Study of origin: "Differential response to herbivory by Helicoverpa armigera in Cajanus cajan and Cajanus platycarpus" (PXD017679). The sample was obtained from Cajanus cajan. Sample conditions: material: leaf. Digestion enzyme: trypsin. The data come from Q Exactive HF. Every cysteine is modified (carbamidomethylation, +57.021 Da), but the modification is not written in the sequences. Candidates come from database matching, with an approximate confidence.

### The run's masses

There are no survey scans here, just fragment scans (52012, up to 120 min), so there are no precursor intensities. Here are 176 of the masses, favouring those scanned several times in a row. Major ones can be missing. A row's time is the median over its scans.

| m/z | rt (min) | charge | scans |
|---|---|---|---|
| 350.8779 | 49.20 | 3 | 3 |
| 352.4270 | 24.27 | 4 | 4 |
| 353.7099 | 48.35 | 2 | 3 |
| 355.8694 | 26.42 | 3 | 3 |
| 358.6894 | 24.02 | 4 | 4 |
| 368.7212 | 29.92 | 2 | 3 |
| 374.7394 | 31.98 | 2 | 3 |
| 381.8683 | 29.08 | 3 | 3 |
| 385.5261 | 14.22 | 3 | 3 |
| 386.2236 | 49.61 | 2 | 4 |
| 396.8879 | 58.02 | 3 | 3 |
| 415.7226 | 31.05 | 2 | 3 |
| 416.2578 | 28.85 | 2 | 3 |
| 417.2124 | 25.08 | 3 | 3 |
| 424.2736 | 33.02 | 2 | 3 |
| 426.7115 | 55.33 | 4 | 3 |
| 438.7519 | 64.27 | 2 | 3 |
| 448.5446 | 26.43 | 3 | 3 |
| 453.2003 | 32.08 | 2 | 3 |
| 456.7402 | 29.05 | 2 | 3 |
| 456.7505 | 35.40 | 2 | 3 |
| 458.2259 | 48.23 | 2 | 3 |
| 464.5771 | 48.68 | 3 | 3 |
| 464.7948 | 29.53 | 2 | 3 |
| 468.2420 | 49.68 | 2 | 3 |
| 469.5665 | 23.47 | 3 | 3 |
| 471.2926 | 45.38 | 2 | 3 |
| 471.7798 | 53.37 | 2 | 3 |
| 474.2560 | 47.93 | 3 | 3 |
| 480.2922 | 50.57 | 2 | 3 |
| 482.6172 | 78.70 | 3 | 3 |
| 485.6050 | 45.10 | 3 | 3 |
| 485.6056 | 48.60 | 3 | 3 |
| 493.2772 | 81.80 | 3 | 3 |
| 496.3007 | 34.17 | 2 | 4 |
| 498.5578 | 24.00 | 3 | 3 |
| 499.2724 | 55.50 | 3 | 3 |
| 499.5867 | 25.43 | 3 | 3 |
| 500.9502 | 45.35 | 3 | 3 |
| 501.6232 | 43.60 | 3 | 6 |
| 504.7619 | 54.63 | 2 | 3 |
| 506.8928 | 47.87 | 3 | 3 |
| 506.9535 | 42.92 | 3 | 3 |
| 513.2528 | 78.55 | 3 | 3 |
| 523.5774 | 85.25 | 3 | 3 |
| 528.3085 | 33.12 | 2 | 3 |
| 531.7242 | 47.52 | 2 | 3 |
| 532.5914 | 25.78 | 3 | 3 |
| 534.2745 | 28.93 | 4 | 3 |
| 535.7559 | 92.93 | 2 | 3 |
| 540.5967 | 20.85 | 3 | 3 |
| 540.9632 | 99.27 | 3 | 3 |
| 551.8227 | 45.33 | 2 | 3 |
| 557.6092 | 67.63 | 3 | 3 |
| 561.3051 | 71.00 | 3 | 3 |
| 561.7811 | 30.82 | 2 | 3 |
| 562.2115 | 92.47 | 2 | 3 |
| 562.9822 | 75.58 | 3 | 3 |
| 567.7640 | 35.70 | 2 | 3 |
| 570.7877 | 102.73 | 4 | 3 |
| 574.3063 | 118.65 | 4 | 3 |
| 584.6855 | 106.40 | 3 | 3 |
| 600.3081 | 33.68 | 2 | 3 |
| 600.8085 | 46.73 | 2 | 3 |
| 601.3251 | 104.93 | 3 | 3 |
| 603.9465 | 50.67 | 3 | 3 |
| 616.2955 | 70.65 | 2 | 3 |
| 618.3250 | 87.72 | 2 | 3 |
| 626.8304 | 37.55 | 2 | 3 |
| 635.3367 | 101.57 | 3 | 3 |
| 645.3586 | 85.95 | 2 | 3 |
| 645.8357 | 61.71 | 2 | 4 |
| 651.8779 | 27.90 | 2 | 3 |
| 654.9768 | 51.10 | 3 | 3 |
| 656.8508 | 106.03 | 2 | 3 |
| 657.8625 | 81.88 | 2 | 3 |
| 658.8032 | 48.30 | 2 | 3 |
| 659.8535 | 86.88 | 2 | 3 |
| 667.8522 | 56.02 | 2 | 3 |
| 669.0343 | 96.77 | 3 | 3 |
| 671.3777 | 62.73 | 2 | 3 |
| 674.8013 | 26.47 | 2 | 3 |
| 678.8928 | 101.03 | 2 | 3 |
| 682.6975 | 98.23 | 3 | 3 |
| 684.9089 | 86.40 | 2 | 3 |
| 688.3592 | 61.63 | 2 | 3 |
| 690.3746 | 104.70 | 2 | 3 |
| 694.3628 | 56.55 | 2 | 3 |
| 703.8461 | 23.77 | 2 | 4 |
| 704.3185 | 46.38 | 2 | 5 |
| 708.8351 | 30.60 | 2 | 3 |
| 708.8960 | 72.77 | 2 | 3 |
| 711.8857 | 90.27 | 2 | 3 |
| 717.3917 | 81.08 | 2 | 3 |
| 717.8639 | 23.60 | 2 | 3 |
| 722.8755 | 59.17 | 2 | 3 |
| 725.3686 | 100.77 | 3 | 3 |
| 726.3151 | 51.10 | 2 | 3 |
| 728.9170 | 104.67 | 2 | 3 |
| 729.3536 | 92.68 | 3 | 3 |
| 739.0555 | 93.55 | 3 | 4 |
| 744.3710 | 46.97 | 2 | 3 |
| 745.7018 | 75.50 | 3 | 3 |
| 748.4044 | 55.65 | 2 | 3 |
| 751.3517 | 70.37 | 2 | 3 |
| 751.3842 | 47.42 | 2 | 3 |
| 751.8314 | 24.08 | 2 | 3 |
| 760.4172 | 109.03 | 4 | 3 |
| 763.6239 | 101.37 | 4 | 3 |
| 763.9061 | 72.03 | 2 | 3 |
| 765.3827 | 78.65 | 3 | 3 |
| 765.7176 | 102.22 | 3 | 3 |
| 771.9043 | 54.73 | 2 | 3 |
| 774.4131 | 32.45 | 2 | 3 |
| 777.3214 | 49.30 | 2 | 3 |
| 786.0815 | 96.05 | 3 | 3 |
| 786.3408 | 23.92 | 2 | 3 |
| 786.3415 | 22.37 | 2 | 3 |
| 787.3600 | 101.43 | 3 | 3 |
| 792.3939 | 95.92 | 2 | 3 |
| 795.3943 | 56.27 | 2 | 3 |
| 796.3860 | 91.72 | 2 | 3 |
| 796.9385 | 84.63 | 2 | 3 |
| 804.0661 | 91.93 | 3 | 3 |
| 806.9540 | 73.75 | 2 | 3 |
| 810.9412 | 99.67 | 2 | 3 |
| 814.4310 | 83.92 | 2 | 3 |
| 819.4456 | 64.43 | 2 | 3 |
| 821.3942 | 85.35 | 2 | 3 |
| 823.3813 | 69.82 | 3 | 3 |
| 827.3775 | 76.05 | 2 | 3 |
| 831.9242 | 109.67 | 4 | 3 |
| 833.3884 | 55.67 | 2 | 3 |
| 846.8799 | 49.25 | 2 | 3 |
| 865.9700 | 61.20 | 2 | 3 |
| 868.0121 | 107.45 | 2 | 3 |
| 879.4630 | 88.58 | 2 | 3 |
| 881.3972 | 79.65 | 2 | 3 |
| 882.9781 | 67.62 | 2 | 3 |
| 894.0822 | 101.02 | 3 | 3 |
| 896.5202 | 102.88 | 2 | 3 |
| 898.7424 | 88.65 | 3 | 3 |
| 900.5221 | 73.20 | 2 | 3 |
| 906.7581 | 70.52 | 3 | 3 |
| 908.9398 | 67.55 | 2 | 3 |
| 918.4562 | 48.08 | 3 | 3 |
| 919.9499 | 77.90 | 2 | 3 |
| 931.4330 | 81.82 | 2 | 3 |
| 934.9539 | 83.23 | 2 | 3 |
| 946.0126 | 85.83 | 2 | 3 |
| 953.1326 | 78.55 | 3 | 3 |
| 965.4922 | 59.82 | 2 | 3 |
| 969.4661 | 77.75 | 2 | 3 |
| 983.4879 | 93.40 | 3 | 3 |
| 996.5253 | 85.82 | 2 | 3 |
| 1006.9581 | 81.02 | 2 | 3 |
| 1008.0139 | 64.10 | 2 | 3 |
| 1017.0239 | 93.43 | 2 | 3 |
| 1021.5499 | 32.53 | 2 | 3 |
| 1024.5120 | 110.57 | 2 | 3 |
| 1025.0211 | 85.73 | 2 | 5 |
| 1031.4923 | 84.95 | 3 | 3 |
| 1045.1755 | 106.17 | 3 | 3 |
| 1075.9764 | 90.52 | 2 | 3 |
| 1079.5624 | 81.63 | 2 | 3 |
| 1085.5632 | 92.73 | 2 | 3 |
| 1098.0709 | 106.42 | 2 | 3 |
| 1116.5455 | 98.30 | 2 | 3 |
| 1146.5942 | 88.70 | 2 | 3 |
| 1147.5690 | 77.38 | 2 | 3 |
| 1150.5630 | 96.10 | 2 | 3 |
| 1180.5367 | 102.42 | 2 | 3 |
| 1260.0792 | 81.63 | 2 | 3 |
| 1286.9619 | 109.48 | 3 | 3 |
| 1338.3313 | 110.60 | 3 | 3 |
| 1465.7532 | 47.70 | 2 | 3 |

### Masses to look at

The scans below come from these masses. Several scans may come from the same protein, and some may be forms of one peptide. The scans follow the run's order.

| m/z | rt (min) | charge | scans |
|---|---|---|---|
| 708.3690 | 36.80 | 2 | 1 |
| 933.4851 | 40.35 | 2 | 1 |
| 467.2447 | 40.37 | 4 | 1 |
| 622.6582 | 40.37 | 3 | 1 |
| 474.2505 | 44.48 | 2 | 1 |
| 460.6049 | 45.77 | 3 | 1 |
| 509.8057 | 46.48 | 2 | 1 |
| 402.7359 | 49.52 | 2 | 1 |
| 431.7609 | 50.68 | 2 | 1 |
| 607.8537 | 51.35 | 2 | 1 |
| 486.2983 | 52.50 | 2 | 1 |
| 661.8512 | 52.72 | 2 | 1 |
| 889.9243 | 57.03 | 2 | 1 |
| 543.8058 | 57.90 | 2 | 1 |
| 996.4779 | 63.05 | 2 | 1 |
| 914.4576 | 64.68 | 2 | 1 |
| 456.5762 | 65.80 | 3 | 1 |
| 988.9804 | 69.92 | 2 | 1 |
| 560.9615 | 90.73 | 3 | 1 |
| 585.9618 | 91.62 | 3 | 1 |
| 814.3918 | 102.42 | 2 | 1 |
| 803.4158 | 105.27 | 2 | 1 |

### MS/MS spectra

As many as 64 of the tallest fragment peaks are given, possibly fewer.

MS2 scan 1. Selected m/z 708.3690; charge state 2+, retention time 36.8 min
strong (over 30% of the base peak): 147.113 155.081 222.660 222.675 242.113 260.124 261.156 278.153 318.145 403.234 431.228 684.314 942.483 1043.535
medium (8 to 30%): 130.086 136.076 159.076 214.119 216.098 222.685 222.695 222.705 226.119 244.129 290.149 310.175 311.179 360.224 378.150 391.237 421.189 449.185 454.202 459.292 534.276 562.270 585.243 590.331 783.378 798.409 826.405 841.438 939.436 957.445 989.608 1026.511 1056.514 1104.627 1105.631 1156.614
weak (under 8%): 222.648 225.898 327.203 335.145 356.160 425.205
Peptide: TGTLTTNHMVVNK
Conf.: near certain, 99%
Source protein: Calcium-transporting ATPase (KK1_015276, A0A151SYF5)
Explained peaks: y1-NH3 (130.086); y1 (147.113); b2 (159.076); b3-H2O (242.113); y2-NH3 (244.129); b3 (260.124); y2 (261.156); y3 (360.224); int. TTNH (454.202); y4 (459.292); y5 (590.331); a8 (798.409); b8 (826.405); y7 (841.438); b9-H2O (939.436); y8 (942.483); b9 (957.445); y9-NH3 (1026.511); y9 (1043.535); b10 (1056.514); y10 (1156.614)

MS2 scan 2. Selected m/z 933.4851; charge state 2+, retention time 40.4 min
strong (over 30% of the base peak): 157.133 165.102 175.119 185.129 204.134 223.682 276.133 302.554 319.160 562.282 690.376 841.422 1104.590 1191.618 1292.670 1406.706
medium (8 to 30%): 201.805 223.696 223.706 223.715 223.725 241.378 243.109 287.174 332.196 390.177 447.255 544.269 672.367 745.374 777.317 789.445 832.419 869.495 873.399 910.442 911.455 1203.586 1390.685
Peptide: AIFQNTSSEVVKDKDGK
Conf.: near certain, 99%
Source protein: Calcium-transporting ATPase (KK1_015276, A0A151SYF5)
Explained peaks: a2 (157.133); b2 (185.129); y2 (204.134); int. QN (243.109); int. FQ (276.133); y3 (319.160); b3 (332.196); int. FQN (390.177); y4 (447.255); y5-H2O (544.269); y5 (562.282); y6-H2O (672.367); y6 (690.376); y7 (789.445); y15-H2O^2 (832.419); y15^2 (841.422); y10 (1104.590); y11 (1191.618); y12 (1292.670); y13 (1406.706)

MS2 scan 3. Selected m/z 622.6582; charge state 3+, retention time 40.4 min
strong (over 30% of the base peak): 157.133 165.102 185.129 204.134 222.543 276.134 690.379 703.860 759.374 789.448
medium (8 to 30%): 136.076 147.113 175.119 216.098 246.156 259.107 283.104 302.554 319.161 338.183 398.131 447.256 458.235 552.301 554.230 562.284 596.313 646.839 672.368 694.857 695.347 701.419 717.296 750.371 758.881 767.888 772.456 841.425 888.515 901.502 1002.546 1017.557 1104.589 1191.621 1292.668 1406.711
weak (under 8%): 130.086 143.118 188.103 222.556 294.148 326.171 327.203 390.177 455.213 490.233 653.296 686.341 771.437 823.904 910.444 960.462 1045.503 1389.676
The same neutral mass as scan 2, in a different charge state and at about the same time. The peaks in common include scan 2's y5, y6, y7, y10, y11, y12, y13 and y15^2.
Peptide: AIFQNTSSEVVKDKDGK
Conf.: near certain, 99%
Source protein: Calcium-transporting ATPase (KK1_015276, A0A151SYF5)
Explained peaks: y1-NH3 (130.086); y1 (147.113); a2 (157.133); b2 (185.129); int. NT-CO (188.103); y2 (204.134); int. NT (216.098); int. FQ (276.134); y3 (319.161); int. FQN (390.177); y4 (447.256); y5 (562.284); y11^2 (596.313); y12^2 (646.839); y6-H2O (672.368); y6 (690.379); y13-H2O^2 (694.857); y13-NH3^2 (695.347); y13^2 (703.860); y14-H2O^2 (758.881); y14-NH3^2 (759.374); y14^2 (767.888); y7-H2O (771.437); y7 (789.448); y15^2 (841.425); y8 (888.515); y9 (1017.557); y10 (1104.589); y11 (1191.621); y12 (1292.668); y13-NH3 (1389.676); y13 (1406.711)

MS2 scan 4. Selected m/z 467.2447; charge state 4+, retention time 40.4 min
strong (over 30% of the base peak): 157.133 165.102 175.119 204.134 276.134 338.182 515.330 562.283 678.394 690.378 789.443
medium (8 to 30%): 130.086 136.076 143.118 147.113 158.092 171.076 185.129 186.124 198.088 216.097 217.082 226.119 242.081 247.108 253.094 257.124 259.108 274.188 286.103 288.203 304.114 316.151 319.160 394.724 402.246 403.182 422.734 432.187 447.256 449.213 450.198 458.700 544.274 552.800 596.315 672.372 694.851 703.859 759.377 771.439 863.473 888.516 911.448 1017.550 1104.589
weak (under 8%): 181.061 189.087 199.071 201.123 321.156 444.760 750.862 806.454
Same neutral mass as scan 3, in a different charge state and at about the same time. Shared peaks include that scan's y5, y6, y7, y8, y9, y10, y11^2 and y13^2.
Peptide: AIFQNTSSEVVKDKDGK
Conf.: near certain, 99%
Source protein: Calcium-transporting ATPase (KK1_015276, A0A151SYF5)
Explained peaks: y1-NH3 (130.086); y1 (147.113); a2 (157.133); int. TS-H2O (171.076); b2 (185.129); y2-H2O (186.124); int. TS (189.087); int. NT-H2O (198.088); int. SE-H2O (199.071); y2 (204.134); int. NT (216.097); int. SE (217.082); int. FQ (276.134); int. SSE-H2O (286.103); int. SSE (304.114); int. SEV (316.151); y3 (319.160); int. SSEV (403.182); y8^2 (444.760); y4 (447.256); y5-H2O (544.274); y10^2 (552.800); y5 (562.283); y11^2 (596.315); y6-H2O (672.372); y6 (690.378); y13-H2O^2 (694.851); y13^2 (703.859); y14-NH3^2 (759.377); y7-H2O (771.439); y7 (789.443); y8 (888.516); y9 (1017.550); y10 (1104.589)
Probable co-eluting peptide: AGQYLQVR (2+), giving y1 (175.119); b3 (257.124); y2 (274.188); y3 (402.246); y4 (515.330); y5 (678.394); y6 (806.454); y7 (863.473)

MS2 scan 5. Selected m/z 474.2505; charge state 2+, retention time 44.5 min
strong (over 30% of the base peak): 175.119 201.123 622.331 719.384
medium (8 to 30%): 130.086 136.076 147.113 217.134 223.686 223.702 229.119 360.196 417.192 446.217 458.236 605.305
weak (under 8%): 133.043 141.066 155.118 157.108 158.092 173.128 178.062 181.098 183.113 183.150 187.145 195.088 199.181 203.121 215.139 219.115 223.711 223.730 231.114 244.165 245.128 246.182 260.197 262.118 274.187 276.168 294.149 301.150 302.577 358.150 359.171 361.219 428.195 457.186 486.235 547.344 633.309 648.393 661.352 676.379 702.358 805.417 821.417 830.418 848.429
Peptide: VEPFNSVR
Conf.: near certain, 99%
Source protein: Calcium-transporting ATPase (KK1_015276, A0A151SYF5)
Explained peaks: y1-H2O (157.108); y1-NH3 (158.092); y1 (175.119); a2 (201.123); int. PF-CO (217.134); b2 (229.119); int. PF (245.128); int. FN (262.118); y2 (274.187); int. NSV (301.150); int. PFN (359.171); y6^2 (360.196); y3 (361.219); y4-NH3 (458.236); y5-NH3 (605.305); y5 (622.331); y6-NH3 (702.358); y6 (719.384); y7-H2O (830.418); y7 (848.429)

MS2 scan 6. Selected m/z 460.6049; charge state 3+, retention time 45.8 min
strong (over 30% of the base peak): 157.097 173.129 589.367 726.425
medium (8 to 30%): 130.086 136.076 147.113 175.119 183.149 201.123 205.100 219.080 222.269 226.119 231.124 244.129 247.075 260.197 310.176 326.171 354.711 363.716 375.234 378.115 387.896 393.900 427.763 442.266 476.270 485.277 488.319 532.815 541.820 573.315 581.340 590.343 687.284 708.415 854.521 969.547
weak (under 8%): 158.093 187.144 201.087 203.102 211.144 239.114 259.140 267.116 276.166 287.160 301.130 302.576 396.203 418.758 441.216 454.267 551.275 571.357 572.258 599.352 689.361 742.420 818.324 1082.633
Peptide: SLPLDKHTLVTR
Conf.: near certain, 99%
Source protein: Calcium-transporting ATPase (KK1_015276, A0A151SYF5)
Explained peaks: y1-NH3 (158.093); a2 (173.129); y1 (175.119); int. LP-CO (183.149); b2 (201.123); int. LP (211.144); int. HT (239.114); int. DK (244.129); y2-NH3 (259.140); y2 (276.166); int. PLD (326.171); y6-H2O^2 (354.711); y6^2 (363.716); y3 (375.234); y10^3 (393.900); y7-H2O^2 (418.758); y7^2 (427.763); int. PLDK (454.267); y8-H2O^2 (476.270); y8^2 (485.277); y4 (488.319); y9-H2O^2 (532.815); y9^2 (541.820); y5-H2O (571.357); y10-H2O^2 (581.340); y5 (589.367); y10^2 (590.343); y6-H2O (708.415); y6 (726.425); y7 (854.521); y8 (969.547); y9 (1082.633)

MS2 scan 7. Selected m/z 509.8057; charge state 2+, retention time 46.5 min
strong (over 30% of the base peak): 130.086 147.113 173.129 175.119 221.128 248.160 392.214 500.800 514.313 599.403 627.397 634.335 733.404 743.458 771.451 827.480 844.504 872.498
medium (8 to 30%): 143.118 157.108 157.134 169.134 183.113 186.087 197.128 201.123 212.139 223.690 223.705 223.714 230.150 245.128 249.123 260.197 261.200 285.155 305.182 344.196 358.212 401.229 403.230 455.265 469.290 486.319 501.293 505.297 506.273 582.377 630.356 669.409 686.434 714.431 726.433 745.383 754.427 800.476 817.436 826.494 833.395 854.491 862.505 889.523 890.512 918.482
Peptide: RPFLLSGTK
Conf.: near certain, 99%
Source protein: Calcium-transporting ATPase (KK1_015276, A0A151SYF5)
Explained peaks: y1-NH3 (130.086); y1 (147.113); int. LS-CO (173.129); int. LS-H2O (183.113); int. LS (201.123); y2-H2O (230.150); int. PF (245.128); y2 (248.160); y3 (305.182); int. PFL (358.212); y4 (392.214); b3 (401.229); a4 (486.319); prec-H2O^2 (500.800); prec-NH3^2 (501.293); y5 (505.297); b4 (514.313); a5 (599.403); b5 (627.397); a6 (686.434); b6 (714.431); a7 (743.458); b7-NH3 (754.427); b7 (771.451); a8 (844.504); b8-H2O (854.491); y8 (862.505); b8 (872.498)

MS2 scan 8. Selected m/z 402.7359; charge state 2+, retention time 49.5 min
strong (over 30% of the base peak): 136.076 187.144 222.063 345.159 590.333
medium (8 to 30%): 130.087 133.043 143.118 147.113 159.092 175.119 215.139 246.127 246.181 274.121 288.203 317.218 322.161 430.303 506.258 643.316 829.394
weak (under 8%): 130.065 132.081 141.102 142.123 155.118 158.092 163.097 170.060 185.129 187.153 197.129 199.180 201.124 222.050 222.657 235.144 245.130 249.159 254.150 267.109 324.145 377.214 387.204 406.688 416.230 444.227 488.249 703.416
Peptide: TLCLAVK
Conf.: near certain, 99%
Source protein: Calcium-transporting ATPase (KK1_015276, A0A151SYF5)
Explained peaks: y1-NH3 (130.087); immonium C(cam) (133.043); y1 (147.113); a2 (187.144); b2-H2O (197.129); b2 (215.139); y2 (246.181); y3 (317.218); int. CLA (345.159); int. LCL (387.204); y4 (430.303); int. CLAV (444.227); b4 (488.249); y5 (590.333); y6 (703.416)

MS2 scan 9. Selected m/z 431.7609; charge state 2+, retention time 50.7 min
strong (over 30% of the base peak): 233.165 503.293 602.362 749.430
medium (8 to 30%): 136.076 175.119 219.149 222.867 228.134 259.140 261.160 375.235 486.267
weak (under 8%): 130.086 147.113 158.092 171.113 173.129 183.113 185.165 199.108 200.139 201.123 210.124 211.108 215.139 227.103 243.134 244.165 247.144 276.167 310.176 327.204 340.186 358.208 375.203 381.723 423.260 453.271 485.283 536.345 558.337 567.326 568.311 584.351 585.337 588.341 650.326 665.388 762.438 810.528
Peptide: IFVQVTR
Conf.: near certain, 99%
Source protein: Calcium-transporting ATPase (KK1_015276, A0A151SYF5)
Explained peaks: y1-NH3 (158.092); int. VT-CO (173.129); y1 (175.119); int. VT-H2O (183.113); int. VQ-CO (200.139); int. VT (201.123); int. FV-CO (219.149); int. VQ (228.134); a2 (233.165); int. FV (247.144); y2-NH3 (259.140); b2 (261.160); y2 (276.167); int. VQV (327.204); y3-NH3 (358.208); int. FVQ (375.203); y3 (375.235); y4-H2O (485.283); y4-NH3 (486.267); y4 (503.293); y5-H2O (584.351); y5-NH3 (585.337); y5 (602.362); y6 (749.430)
Probable co-eluting peptide: TPELLYK (2+), giving y1 (147.113); b2 (199.108); y2 (310.176); y3 (423.260); y4 (536.345); y5 (665.388); y6 (762.438)

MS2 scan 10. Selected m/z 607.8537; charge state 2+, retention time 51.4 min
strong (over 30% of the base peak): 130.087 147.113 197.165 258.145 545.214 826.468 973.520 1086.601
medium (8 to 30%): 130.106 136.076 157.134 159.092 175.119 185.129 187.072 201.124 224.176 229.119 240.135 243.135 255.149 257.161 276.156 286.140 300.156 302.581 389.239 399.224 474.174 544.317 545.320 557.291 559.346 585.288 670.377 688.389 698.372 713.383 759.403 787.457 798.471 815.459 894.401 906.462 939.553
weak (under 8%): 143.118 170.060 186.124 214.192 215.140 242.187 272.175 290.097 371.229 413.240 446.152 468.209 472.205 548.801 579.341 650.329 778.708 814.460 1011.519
Peptide: KIGEVEGIIEK
Conf.: near certain, 99%
Source protein: Calcium-transporting ATPase (KK1_015276, A0A151SYF5)
Explained peaks: y1-NH3 (130.087); y1 (147.113); int. GE (187.072); int. EV-CO (201.124); a2 (214.192); int. IE-CO (215.140); b2-H2O (224.176); int. EV (229.119); b2 (242.187); int. IE (243.135); y2-H2O (258.145); y2 (276.156); int. GEV (286.140); int. IGE (300.156); y3-H2O (371.229); y3 (389.239); int. IGEV (399.224); int. EGII (413.240); y5 (559.346); y6-H2O (670.377); y6 (688.389); b7 (713.383); y7 (787.457); a8 (798.471); b8 (826.468); b9 (939.553); y9 (973.520); y10 (1086.601)

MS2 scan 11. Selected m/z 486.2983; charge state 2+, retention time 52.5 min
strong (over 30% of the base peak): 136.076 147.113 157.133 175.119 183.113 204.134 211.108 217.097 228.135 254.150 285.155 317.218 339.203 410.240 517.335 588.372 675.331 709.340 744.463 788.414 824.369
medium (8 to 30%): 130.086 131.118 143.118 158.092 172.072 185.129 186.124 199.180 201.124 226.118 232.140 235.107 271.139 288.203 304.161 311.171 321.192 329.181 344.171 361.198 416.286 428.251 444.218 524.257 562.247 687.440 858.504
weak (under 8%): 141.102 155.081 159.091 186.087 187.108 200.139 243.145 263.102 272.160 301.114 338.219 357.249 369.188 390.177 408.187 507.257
Peptide: LNGVATVIGK
Conf.: near certain, 99%
Source protein: Calcium-transporting ATPase (KK1_015276, A0A151SYF5)
Explained peaks: y1-NH3 (130.086); y1 (147.113); y2-H2O (186.124); y2-NH3 (187.108); a2 (200.139); y2 (204.134); b2-NH3 (211.108); b2 (228.135); int. VAT-H2O (254.150); int. NGV (271.139); int. VAT (272.160); b3 (285.155); y3 (317.218); int. GVAT (329.181); y4 (416.286); y5 (517.335); y6 (588.372); y7 (687.440); y8 (744.463); y9 (858.504)

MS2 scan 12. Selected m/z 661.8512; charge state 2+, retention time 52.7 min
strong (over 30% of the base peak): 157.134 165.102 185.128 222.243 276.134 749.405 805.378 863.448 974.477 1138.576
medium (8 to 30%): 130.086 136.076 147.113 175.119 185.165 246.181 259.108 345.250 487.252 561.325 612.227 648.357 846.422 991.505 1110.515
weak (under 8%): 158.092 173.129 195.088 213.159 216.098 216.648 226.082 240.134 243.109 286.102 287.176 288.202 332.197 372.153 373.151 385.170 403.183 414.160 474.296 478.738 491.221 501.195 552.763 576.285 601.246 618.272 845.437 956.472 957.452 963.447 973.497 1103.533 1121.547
Compared with scan 4, this peptide measures about 543.26 Da lighter. Shared peaks include that scan's b2 and y1. Shifted by that mass: scan 4's y7 to 246.181 (y2 here), y8 to 345.250 (y3 here), y9 to 474.296 (y4 here), y10 to 561.325 (y5 here).
Peptide: AIFQNTSSEVVK
Conf.: near certain, 99%
Source protein: Calcium-transporting ATPase (KK1_015276, A0A151SYF5)
Explained peaks: y1-NH3 (130.086); y1 (147.113); a2 (157.134); b2 (185.128); int. NT (216.098); int. QN (243.109); y2 (246.181); int. FQ (276.134); b3 (332.197); y3 (345.250); int. SSEV (403.183); y4 (474.296); y9-H2O^2 (487.252); y5 (561.325); y6 (648.357); y7 (749.405); y8-H2O (845.437); y8-NH3 (846.422); y8 (863.448); y9-H2O (973.497); y9-NH3 (974.477); y9 (991.505); y10-NH3 (1121.547); y10 (1138.576)

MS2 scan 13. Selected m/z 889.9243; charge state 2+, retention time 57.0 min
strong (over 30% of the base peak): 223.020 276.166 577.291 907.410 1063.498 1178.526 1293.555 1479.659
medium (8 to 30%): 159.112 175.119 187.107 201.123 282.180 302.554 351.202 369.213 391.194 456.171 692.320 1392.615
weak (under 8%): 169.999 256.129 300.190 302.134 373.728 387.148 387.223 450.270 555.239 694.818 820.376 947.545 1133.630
Peptide: LSVSVDDGVSQDSVDTR
Conf.: near certain, 99%
Source protein: Calcium-transporting ATPase (KK1_015276, A0A151SYF5)
Explained peaks: int. SV-CO (159.112); y1 (175.119); int. SV (187.107); b2 (201.123); y2 (276.166); b3-H2O (282.180); b3 (300.190); int. SVD (302.134); b4-H2O (369.213); int. VDDG (387.148); b4 (387.223); y3 (391.194); y5 (577.291); y6 (692.320); y7 (820.376); y8 (907.410); y10 (1063.498); y11 (1178.526); y12 (1293.555); y13 (1392.615); y14 (1479.659)

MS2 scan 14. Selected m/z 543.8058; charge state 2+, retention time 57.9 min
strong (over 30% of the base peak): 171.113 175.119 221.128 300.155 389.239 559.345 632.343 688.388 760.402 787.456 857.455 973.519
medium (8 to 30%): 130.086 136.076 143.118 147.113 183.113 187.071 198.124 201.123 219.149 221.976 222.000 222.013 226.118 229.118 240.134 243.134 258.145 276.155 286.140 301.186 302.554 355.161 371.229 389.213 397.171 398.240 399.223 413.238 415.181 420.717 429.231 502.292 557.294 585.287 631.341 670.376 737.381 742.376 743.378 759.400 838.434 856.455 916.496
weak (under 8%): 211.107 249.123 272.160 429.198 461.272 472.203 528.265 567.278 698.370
Against scan 10, this peptide measures about 128.10 Da lighter. The peaks in common include that scan's y1, y2, y3, y5, y6, y7 and y9. Shifted by that mass: that scan's b7 to 585.287 (b6 here), b8 to 698.370 (b7 here).
Peptide: IGEVEGIIEK
Conf.: near certain, 99%
Source protein: Calcium-transporting ATPase (KK1_015276, A0A151SYF5)
Explained peaks: y1-NH3 (130.086); a2 (143.118); y1 (147.113); b2 (171.113); int. GE (187.071); int. IE (243.134); y2-H2O (258.145); a3 (272.160); y2 (276.155); int. GEV (286.140); b3 (300.155); y3-H2O (371.229); y3 (389.239); b4 (399.223); int. EGII (413.238); int. GEVE (415.181); b5 (528.265); a6 (557.294); y5 (559.345); b6-H2O (567.278); b6 (585.287); y6-H2O (670.376); y6 (688.388); b7 (698.370); y7 (787.456); y8 (916.496); y9 (973.519)
Probable co-eluting peptide: LDPQEIVDR (2+), giving y1 (175.119); b2 (229.118); y3 (389.213); y5 (631.341); y6 (759.400); y7 (856.455)

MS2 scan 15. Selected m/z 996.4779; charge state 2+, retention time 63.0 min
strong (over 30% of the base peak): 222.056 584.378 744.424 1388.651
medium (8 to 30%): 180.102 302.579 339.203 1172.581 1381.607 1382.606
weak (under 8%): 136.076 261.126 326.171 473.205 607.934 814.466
Peptide: LM(ox)ETLSEGGEDETPLQVK
Conf.: very likely, 90%
Source protein: Calcium-transporting ATPase (KK1_015276, A0A151SYF5)
Explained peaks: b2 (261.126); b3-CH4SO (326.171); int. PLQ (339.203); b4-H2O (473.205); y5 (584.378); y7 (814.466); y11 (1172.581); y13 (1388.651)

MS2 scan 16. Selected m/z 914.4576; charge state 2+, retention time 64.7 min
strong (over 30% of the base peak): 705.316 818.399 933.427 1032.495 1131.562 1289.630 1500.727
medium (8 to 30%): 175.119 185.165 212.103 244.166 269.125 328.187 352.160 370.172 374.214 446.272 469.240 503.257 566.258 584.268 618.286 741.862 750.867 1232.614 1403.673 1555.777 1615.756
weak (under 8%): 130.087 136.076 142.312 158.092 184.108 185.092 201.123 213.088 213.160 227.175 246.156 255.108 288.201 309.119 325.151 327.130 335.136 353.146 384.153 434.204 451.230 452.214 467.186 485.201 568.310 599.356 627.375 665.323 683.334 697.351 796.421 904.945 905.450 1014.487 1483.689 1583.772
Peptide: VIDPNGTVVDLSDEQAR
Conf.: near certain, 99%
Source protein: Calcium-transporting ATPase (KK1_015276, A0A151SYF5)
Explained peaks: y1-NH3 (158.092); y1 (175.119); int. PN-CO (184.108); int. DP-CO (185.092); a2 (185.165); int. TV (201.123); int. PN (212.103); int. DP (213.088); b2 (213.160); y2 (246.156); int. PNG (269.125); int. DPN (327.130); b3 (328.187); int. PNGT (370.172); y3 (374.214); int. DPNG (384.153); int. PNGTV (469.240); y4 (503.257); int. PNGTVV (568.310); y5 (618.286); b7 (697.351); y6 (705.316); y14-H2O^2 (741.862); y14^2 (750.867); b8 (796.421); y7 (818.399); prec-H2O^2 (905.450); y8 (933.427); y9-H2O (1014.487); y9 (1032.495); y10 (1131.562); y11 (1232.614); y12 (1289.630); y13 (1403.673); y14-NH3 (1483.689); y14 (1500.727); y15 (1615.756)

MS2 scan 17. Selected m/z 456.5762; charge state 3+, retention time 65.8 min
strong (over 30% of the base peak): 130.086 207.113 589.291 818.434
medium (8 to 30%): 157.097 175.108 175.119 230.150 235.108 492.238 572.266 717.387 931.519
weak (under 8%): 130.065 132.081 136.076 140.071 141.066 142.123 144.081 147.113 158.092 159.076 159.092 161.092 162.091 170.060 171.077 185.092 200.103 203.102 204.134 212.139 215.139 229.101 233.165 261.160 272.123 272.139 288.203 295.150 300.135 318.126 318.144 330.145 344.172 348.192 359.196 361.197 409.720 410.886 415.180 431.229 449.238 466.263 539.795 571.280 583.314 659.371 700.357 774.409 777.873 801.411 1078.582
Peptide: TTSFITKPMWR
Conf.: near certain, 99%
Source protein: Calcium-transporting ATPase (KK1_015276, A0A151SYF5)
Explained peaks: y1-NH3 (158.092); immonium W (159.092); a2 (175.108); y1 (175.119); b2-H2O (185.092); b2 (203.102); int. SF-CO (207.113); int. TK-H2O (212.139); int. IT (215.139); int. PM (229.101); int. TK (230.150); int. FI-CO (233.165); int. SF (235.108); int. FI (261.160); b3-H2O (272.123); y4^2 (295.150); int. MW (318.126); y2-NH3 (344.172); int. SFI (348.192); y5^2 (359.196); y2 (361.197); y6^2 (409.720); int. PMW (415.180); int. TSFI (449.238); y7^2 (466.263); y3 (492.238); y8^2 (539.795); y4-H2O (571.280); y4-NH3 (572.266); y9^2 (583.314); y4 (589.291); y5-NH3 (700.357); y5 (717.387); y6-NH3 (801.411); y6 (818.434); y7 (931.519); y8 (1078.582)

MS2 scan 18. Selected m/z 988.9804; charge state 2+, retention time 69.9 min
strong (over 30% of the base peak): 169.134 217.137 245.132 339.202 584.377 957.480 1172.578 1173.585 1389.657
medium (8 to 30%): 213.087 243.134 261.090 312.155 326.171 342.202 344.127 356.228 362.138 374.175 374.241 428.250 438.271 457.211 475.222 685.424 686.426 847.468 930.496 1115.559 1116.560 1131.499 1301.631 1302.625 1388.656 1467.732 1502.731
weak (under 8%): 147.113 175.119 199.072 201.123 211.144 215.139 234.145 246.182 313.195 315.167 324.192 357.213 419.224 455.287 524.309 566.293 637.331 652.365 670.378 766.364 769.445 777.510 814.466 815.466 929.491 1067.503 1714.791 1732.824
Peptide: LMETLSEGGEDETPLQVK selected as M+1
Conf.: near certain, 99%
Source protein: Calcium-transporting ATPase (KK1_015276, A0A151SYF5)
Explained peaks: y1 (147.113); a2 (217.137); b2 (245.132); y2 (246.182); int. PLQ (339.202); int. MET-H2O (344.127); y3-H2O (356.228); y3-NH3 (357.213); int. MET (362.138); b3 (374.175); y3 (374.241); int. PLQV (438.271); b4-H2O (457.211); b4 (475.222); y5 (584.377); y6 (685.424); y6+i (686.426); y7 (814.466); y7+i (815.466); y8 (929.491); y8+i (930.496); y10 (1115.559); y10+i (1116.560); y11 (1172.578); y11+i (1173.585); y12 (1301.631); y12+i (1302.625); y13 (1388.656); y13+i (1389.657); y16-NH3 (1714.791)

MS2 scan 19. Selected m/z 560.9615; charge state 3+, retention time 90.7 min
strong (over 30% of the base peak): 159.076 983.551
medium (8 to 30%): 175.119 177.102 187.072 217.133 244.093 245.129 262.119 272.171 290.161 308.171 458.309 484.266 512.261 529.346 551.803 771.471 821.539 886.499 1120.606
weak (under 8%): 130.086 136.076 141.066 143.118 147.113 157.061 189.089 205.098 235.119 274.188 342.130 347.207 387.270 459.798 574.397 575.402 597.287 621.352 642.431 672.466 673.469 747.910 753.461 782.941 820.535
Peptide: DAGFGIHPDEIAAIVR
Conf.: near certain, 99%
Source protein: a variant or close relative of Calcium-transporting ATPase (KK1_015276, A0A151SYF5)
Explained peaks: a2 (159.076); y1 (175.119); int. GF-CO (177.102); b2 (187.072); int. GF (205.098); int. HP (235.119); b3 (244.093); int. GFG (262.119); y2 (274.188); int. GIH (308.171); int. PDE (342.130); y3 (387.270); y4 (458.309); y5 (529.346); y10-H2O^2 (551.803); int. PDEIAA (597.287); y6 (642.431); y14^2 (747.910); y7-H2O (753.461); y7 (771.471); y8 (886.499); y9 (983.551); y10 (1120.606)

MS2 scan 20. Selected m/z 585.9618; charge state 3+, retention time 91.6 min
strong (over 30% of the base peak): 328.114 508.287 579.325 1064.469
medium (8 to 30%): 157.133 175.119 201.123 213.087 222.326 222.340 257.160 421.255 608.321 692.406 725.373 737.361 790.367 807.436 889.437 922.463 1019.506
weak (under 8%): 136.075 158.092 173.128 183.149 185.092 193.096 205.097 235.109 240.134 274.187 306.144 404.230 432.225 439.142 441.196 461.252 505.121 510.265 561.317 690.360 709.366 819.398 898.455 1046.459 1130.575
Peptide: KAGFGFEPDDIASFVR
Conf.: near certain, 99%
Source protein: Calcium-transporting ATPase (KK1_015276, A0A151SYF5)
Explained peaks: y1-NH3 (158.092); y1 (175.119); int. PD-CO (185.092); int. GF (205.097); int. PD (213.087); int. SF (235.109); b3-NH3 (240.134); b3 (257.160); y2 (274.187); int. ASF (306.144); int. PDD (328.114); b4 (404.230); y3 (421.255); int. PDDI (441.196); b5 (461.252); y4 (508.287); y9^2 (510.265); y5-H2O (561.317); y5 (579.325); b6 (608.321); y6 (692.406); a7 (709.366); b7 (737.361); y7 (807.436); y8 (922.463); y9 (1019.506); b10-H2O (1046.459); b10 (1064.469)

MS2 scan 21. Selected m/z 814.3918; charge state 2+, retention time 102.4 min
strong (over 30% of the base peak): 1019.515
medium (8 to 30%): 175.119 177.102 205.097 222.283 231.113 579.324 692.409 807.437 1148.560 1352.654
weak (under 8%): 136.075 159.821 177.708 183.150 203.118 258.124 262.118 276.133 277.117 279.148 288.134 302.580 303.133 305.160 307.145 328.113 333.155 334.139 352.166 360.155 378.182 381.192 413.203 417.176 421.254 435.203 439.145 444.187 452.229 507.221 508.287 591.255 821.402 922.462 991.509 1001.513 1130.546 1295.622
Compared with scan 20, this peptide measures about 128.09 Da lighter. Recurring here: that scan's y1, y3, y4, y5, y6, y7, y8 and y9. Shifted by that mass: scan 20's b4 to 276.133 (b3 here), b5 to 333.155 (b4 here).
Peptide: AGFGFEPDDIASFVR
Conf.: near certain, 99%
Source protein: Calcium-transporting ATPase (KK1_015276, A0A151SYF5)
Explained peaks: y1 (175.119); int. GF-CO (177.102); int. GF (205.097); b3-H2O (258.124); int. GFG (262.118); b3 (276.133); int. FE (277.117); a4 (305.160); int. PDD (328.113); b4 (333.155); int. GFE (334.139); int. FGF (352.166); y3 (421.254); y4 (508.287); y5 (579.324); b6-H2O (591.255); y6 (692.409); y7 (807.437); y8 (922.462); y9-H2O (1001.513); y9 (1019.515); y10-H2O (1130.546); y10 (1148.560); y11 (1295.622); y12 (1352.654)

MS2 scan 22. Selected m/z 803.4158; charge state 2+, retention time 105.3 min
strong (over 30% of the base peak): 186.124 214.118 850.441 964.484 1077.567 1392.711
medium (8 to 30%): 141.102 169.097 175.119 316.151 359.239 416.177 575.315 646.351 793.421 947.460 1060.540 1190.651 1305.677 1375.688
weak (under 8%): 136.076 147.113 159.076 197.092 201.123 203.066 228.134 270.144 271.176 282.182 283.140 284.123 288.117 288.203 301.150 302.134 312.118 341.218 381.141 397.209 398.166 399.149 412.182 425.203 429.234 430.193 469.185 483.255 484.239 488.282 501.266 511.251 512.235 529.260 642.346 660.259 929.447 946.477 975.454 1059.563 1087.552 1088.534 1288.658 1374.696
Peptide: NVSDIINGFASEALR
Conf.: near certain, 99%
Source protein: Calcium-transporting ATPase (KK1_015276, A0A151SYF5)
Explained peaks: int. AS (159.076); y1 (175.119); a2 (186.124); b2-NH3 (197.092); int. SD (203.066); b2 (214.118); int. IN (228.134); y2-NH3 (271.176); b3-H2O (283.140); b3-NH3 (284.123); int. ASE (288.117); y2 (288.203); b3 (301.150); int. VSD (302.134); int. SDI (316.151); int. IIN (341.218); y3 (359.239); y7^2 (397.209); b4-H2O (398.166); b4-NH3 (399.149); b4 (416.177); int. SDII (429.234); y4 (488.282); a5 (501.266); b5-H2O (511.251); b5-NH3 (512.235); b5 (529.260); y5 (575.315); b6 (642.346); y6 (646.351); y7 (793.421); y8 (850.441); y9-H2O (946.477); y9-NH3 (947.460); y9 (964.484); y10-H2O (1059.563); y10-NH3 (1060.540); y10 (1077.567); y11 (1190.651); y12-NH3 (1288.658); y12 (1305.677); y13-H2O (1374.696); y13-NH3 (1375.688); y13 (1392.711)

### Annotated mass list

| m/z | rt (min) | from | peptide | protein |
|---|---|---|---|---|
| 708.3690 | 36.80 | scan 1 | TGTLTTNHMVVNK | Calcium-transporting ATPase (A0A151SYF5) |
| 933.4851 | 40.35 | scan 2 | AIFQNTSSEVVKDKDGK | Calcium-transporting ATPase (A0A151SYF5) |
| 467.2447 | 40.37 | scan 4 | AIFQNTSSEVVKDKDGK | Calcium-transporting ATPase (A0A151SYF5) |
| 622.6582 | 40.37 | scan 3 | AIFQNTSSEVVKDKDGK | Calcium-transporting ATPase (A0A151SYF5) |
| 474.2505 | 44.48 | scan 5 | VEPFNSVR | Calcium-transporting ATPase (A0A151SYF5) |
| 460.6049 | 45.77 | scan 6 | SLPLDKHTLVTR | Calcium-transporting ATPase (A0A151SYF5) |
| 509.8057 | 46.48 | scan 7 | RPFLLSGTK | Calcium-transporting ATPase (A0A151SYF5) |
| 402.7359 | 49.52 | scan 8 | TLCLAVK | Calcium-transporting ATPase (A0A151SYF5) |
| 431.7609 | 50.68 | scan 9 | IFVQVTR | Calcium-transporting ATPase (A0A151SYF5) |
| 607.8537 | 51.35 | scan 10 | KIGEVEGIIEK | Calcium-transporting ATPase (A0A151SYF5) |
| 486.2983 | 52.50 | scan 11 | LNGVATVIGK | Calcium-transporting ATPase (A0A151SYF5) |
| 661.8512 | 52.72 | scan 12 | AIFQNTSSEVVK | Calcium-transporting ATPase (A0A151SYF5) |
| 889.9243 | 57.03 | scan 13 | LSVSVDDGVSQDSVDTR | Calcium-transporting ATPase (A0A151SYF5) |
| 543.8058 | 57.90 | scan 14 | IGEVEGIIEK | Calcium-transporting ATPase (A0A151SYF5) |
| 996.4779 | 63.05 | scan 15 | LM(ox)ETLSEGGEDETPLQVK | Calcium-transporting ATPase (A0A151SYF5) |
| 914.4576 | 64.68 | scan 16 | VIDPNGTVVDLSDEQAR | Calcium-transporting ATPase (A0A151SYF5) |
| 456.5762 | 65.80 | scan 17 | TTSFITKPMWR | Calcium-transporting ATPase (A0A151SYF5) |
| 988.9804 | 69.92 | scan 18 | LMETLSEGGEDETPLQVK selected as M+1 | Calcium-transporting ATPase (A0A151SYF5) |
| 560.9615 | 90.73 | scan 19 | DAGFGIHPDEIAAIVR | a variant or close relative of Calcium-transporting ATPase (A0A151SYF5) |
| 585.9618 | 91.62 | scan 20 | KAGFGFEPDDIASFVR | Calcium-transporting ATPase (A0A151SYF5) |
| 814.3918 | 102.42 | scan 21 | AGFGFEPDDIASFVR | Calcium-transporting ATPase (A0A151SYF5) |
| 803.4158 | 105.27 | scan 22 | NVSDIINGFASEALR | Calcium-transporting ATPase (A0A151SYF5) |

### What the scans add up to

- Scans 1, 2, 3, 4, 5, 6, 7, 8, 9, 10, 11, 12, 13, 14, 15, 16, 17, 18, 19, 20, 21 and 22: 19 peptides of Calcium-transporting ATPase (KK1_015276, A0A151SYF5) or of its close relatives.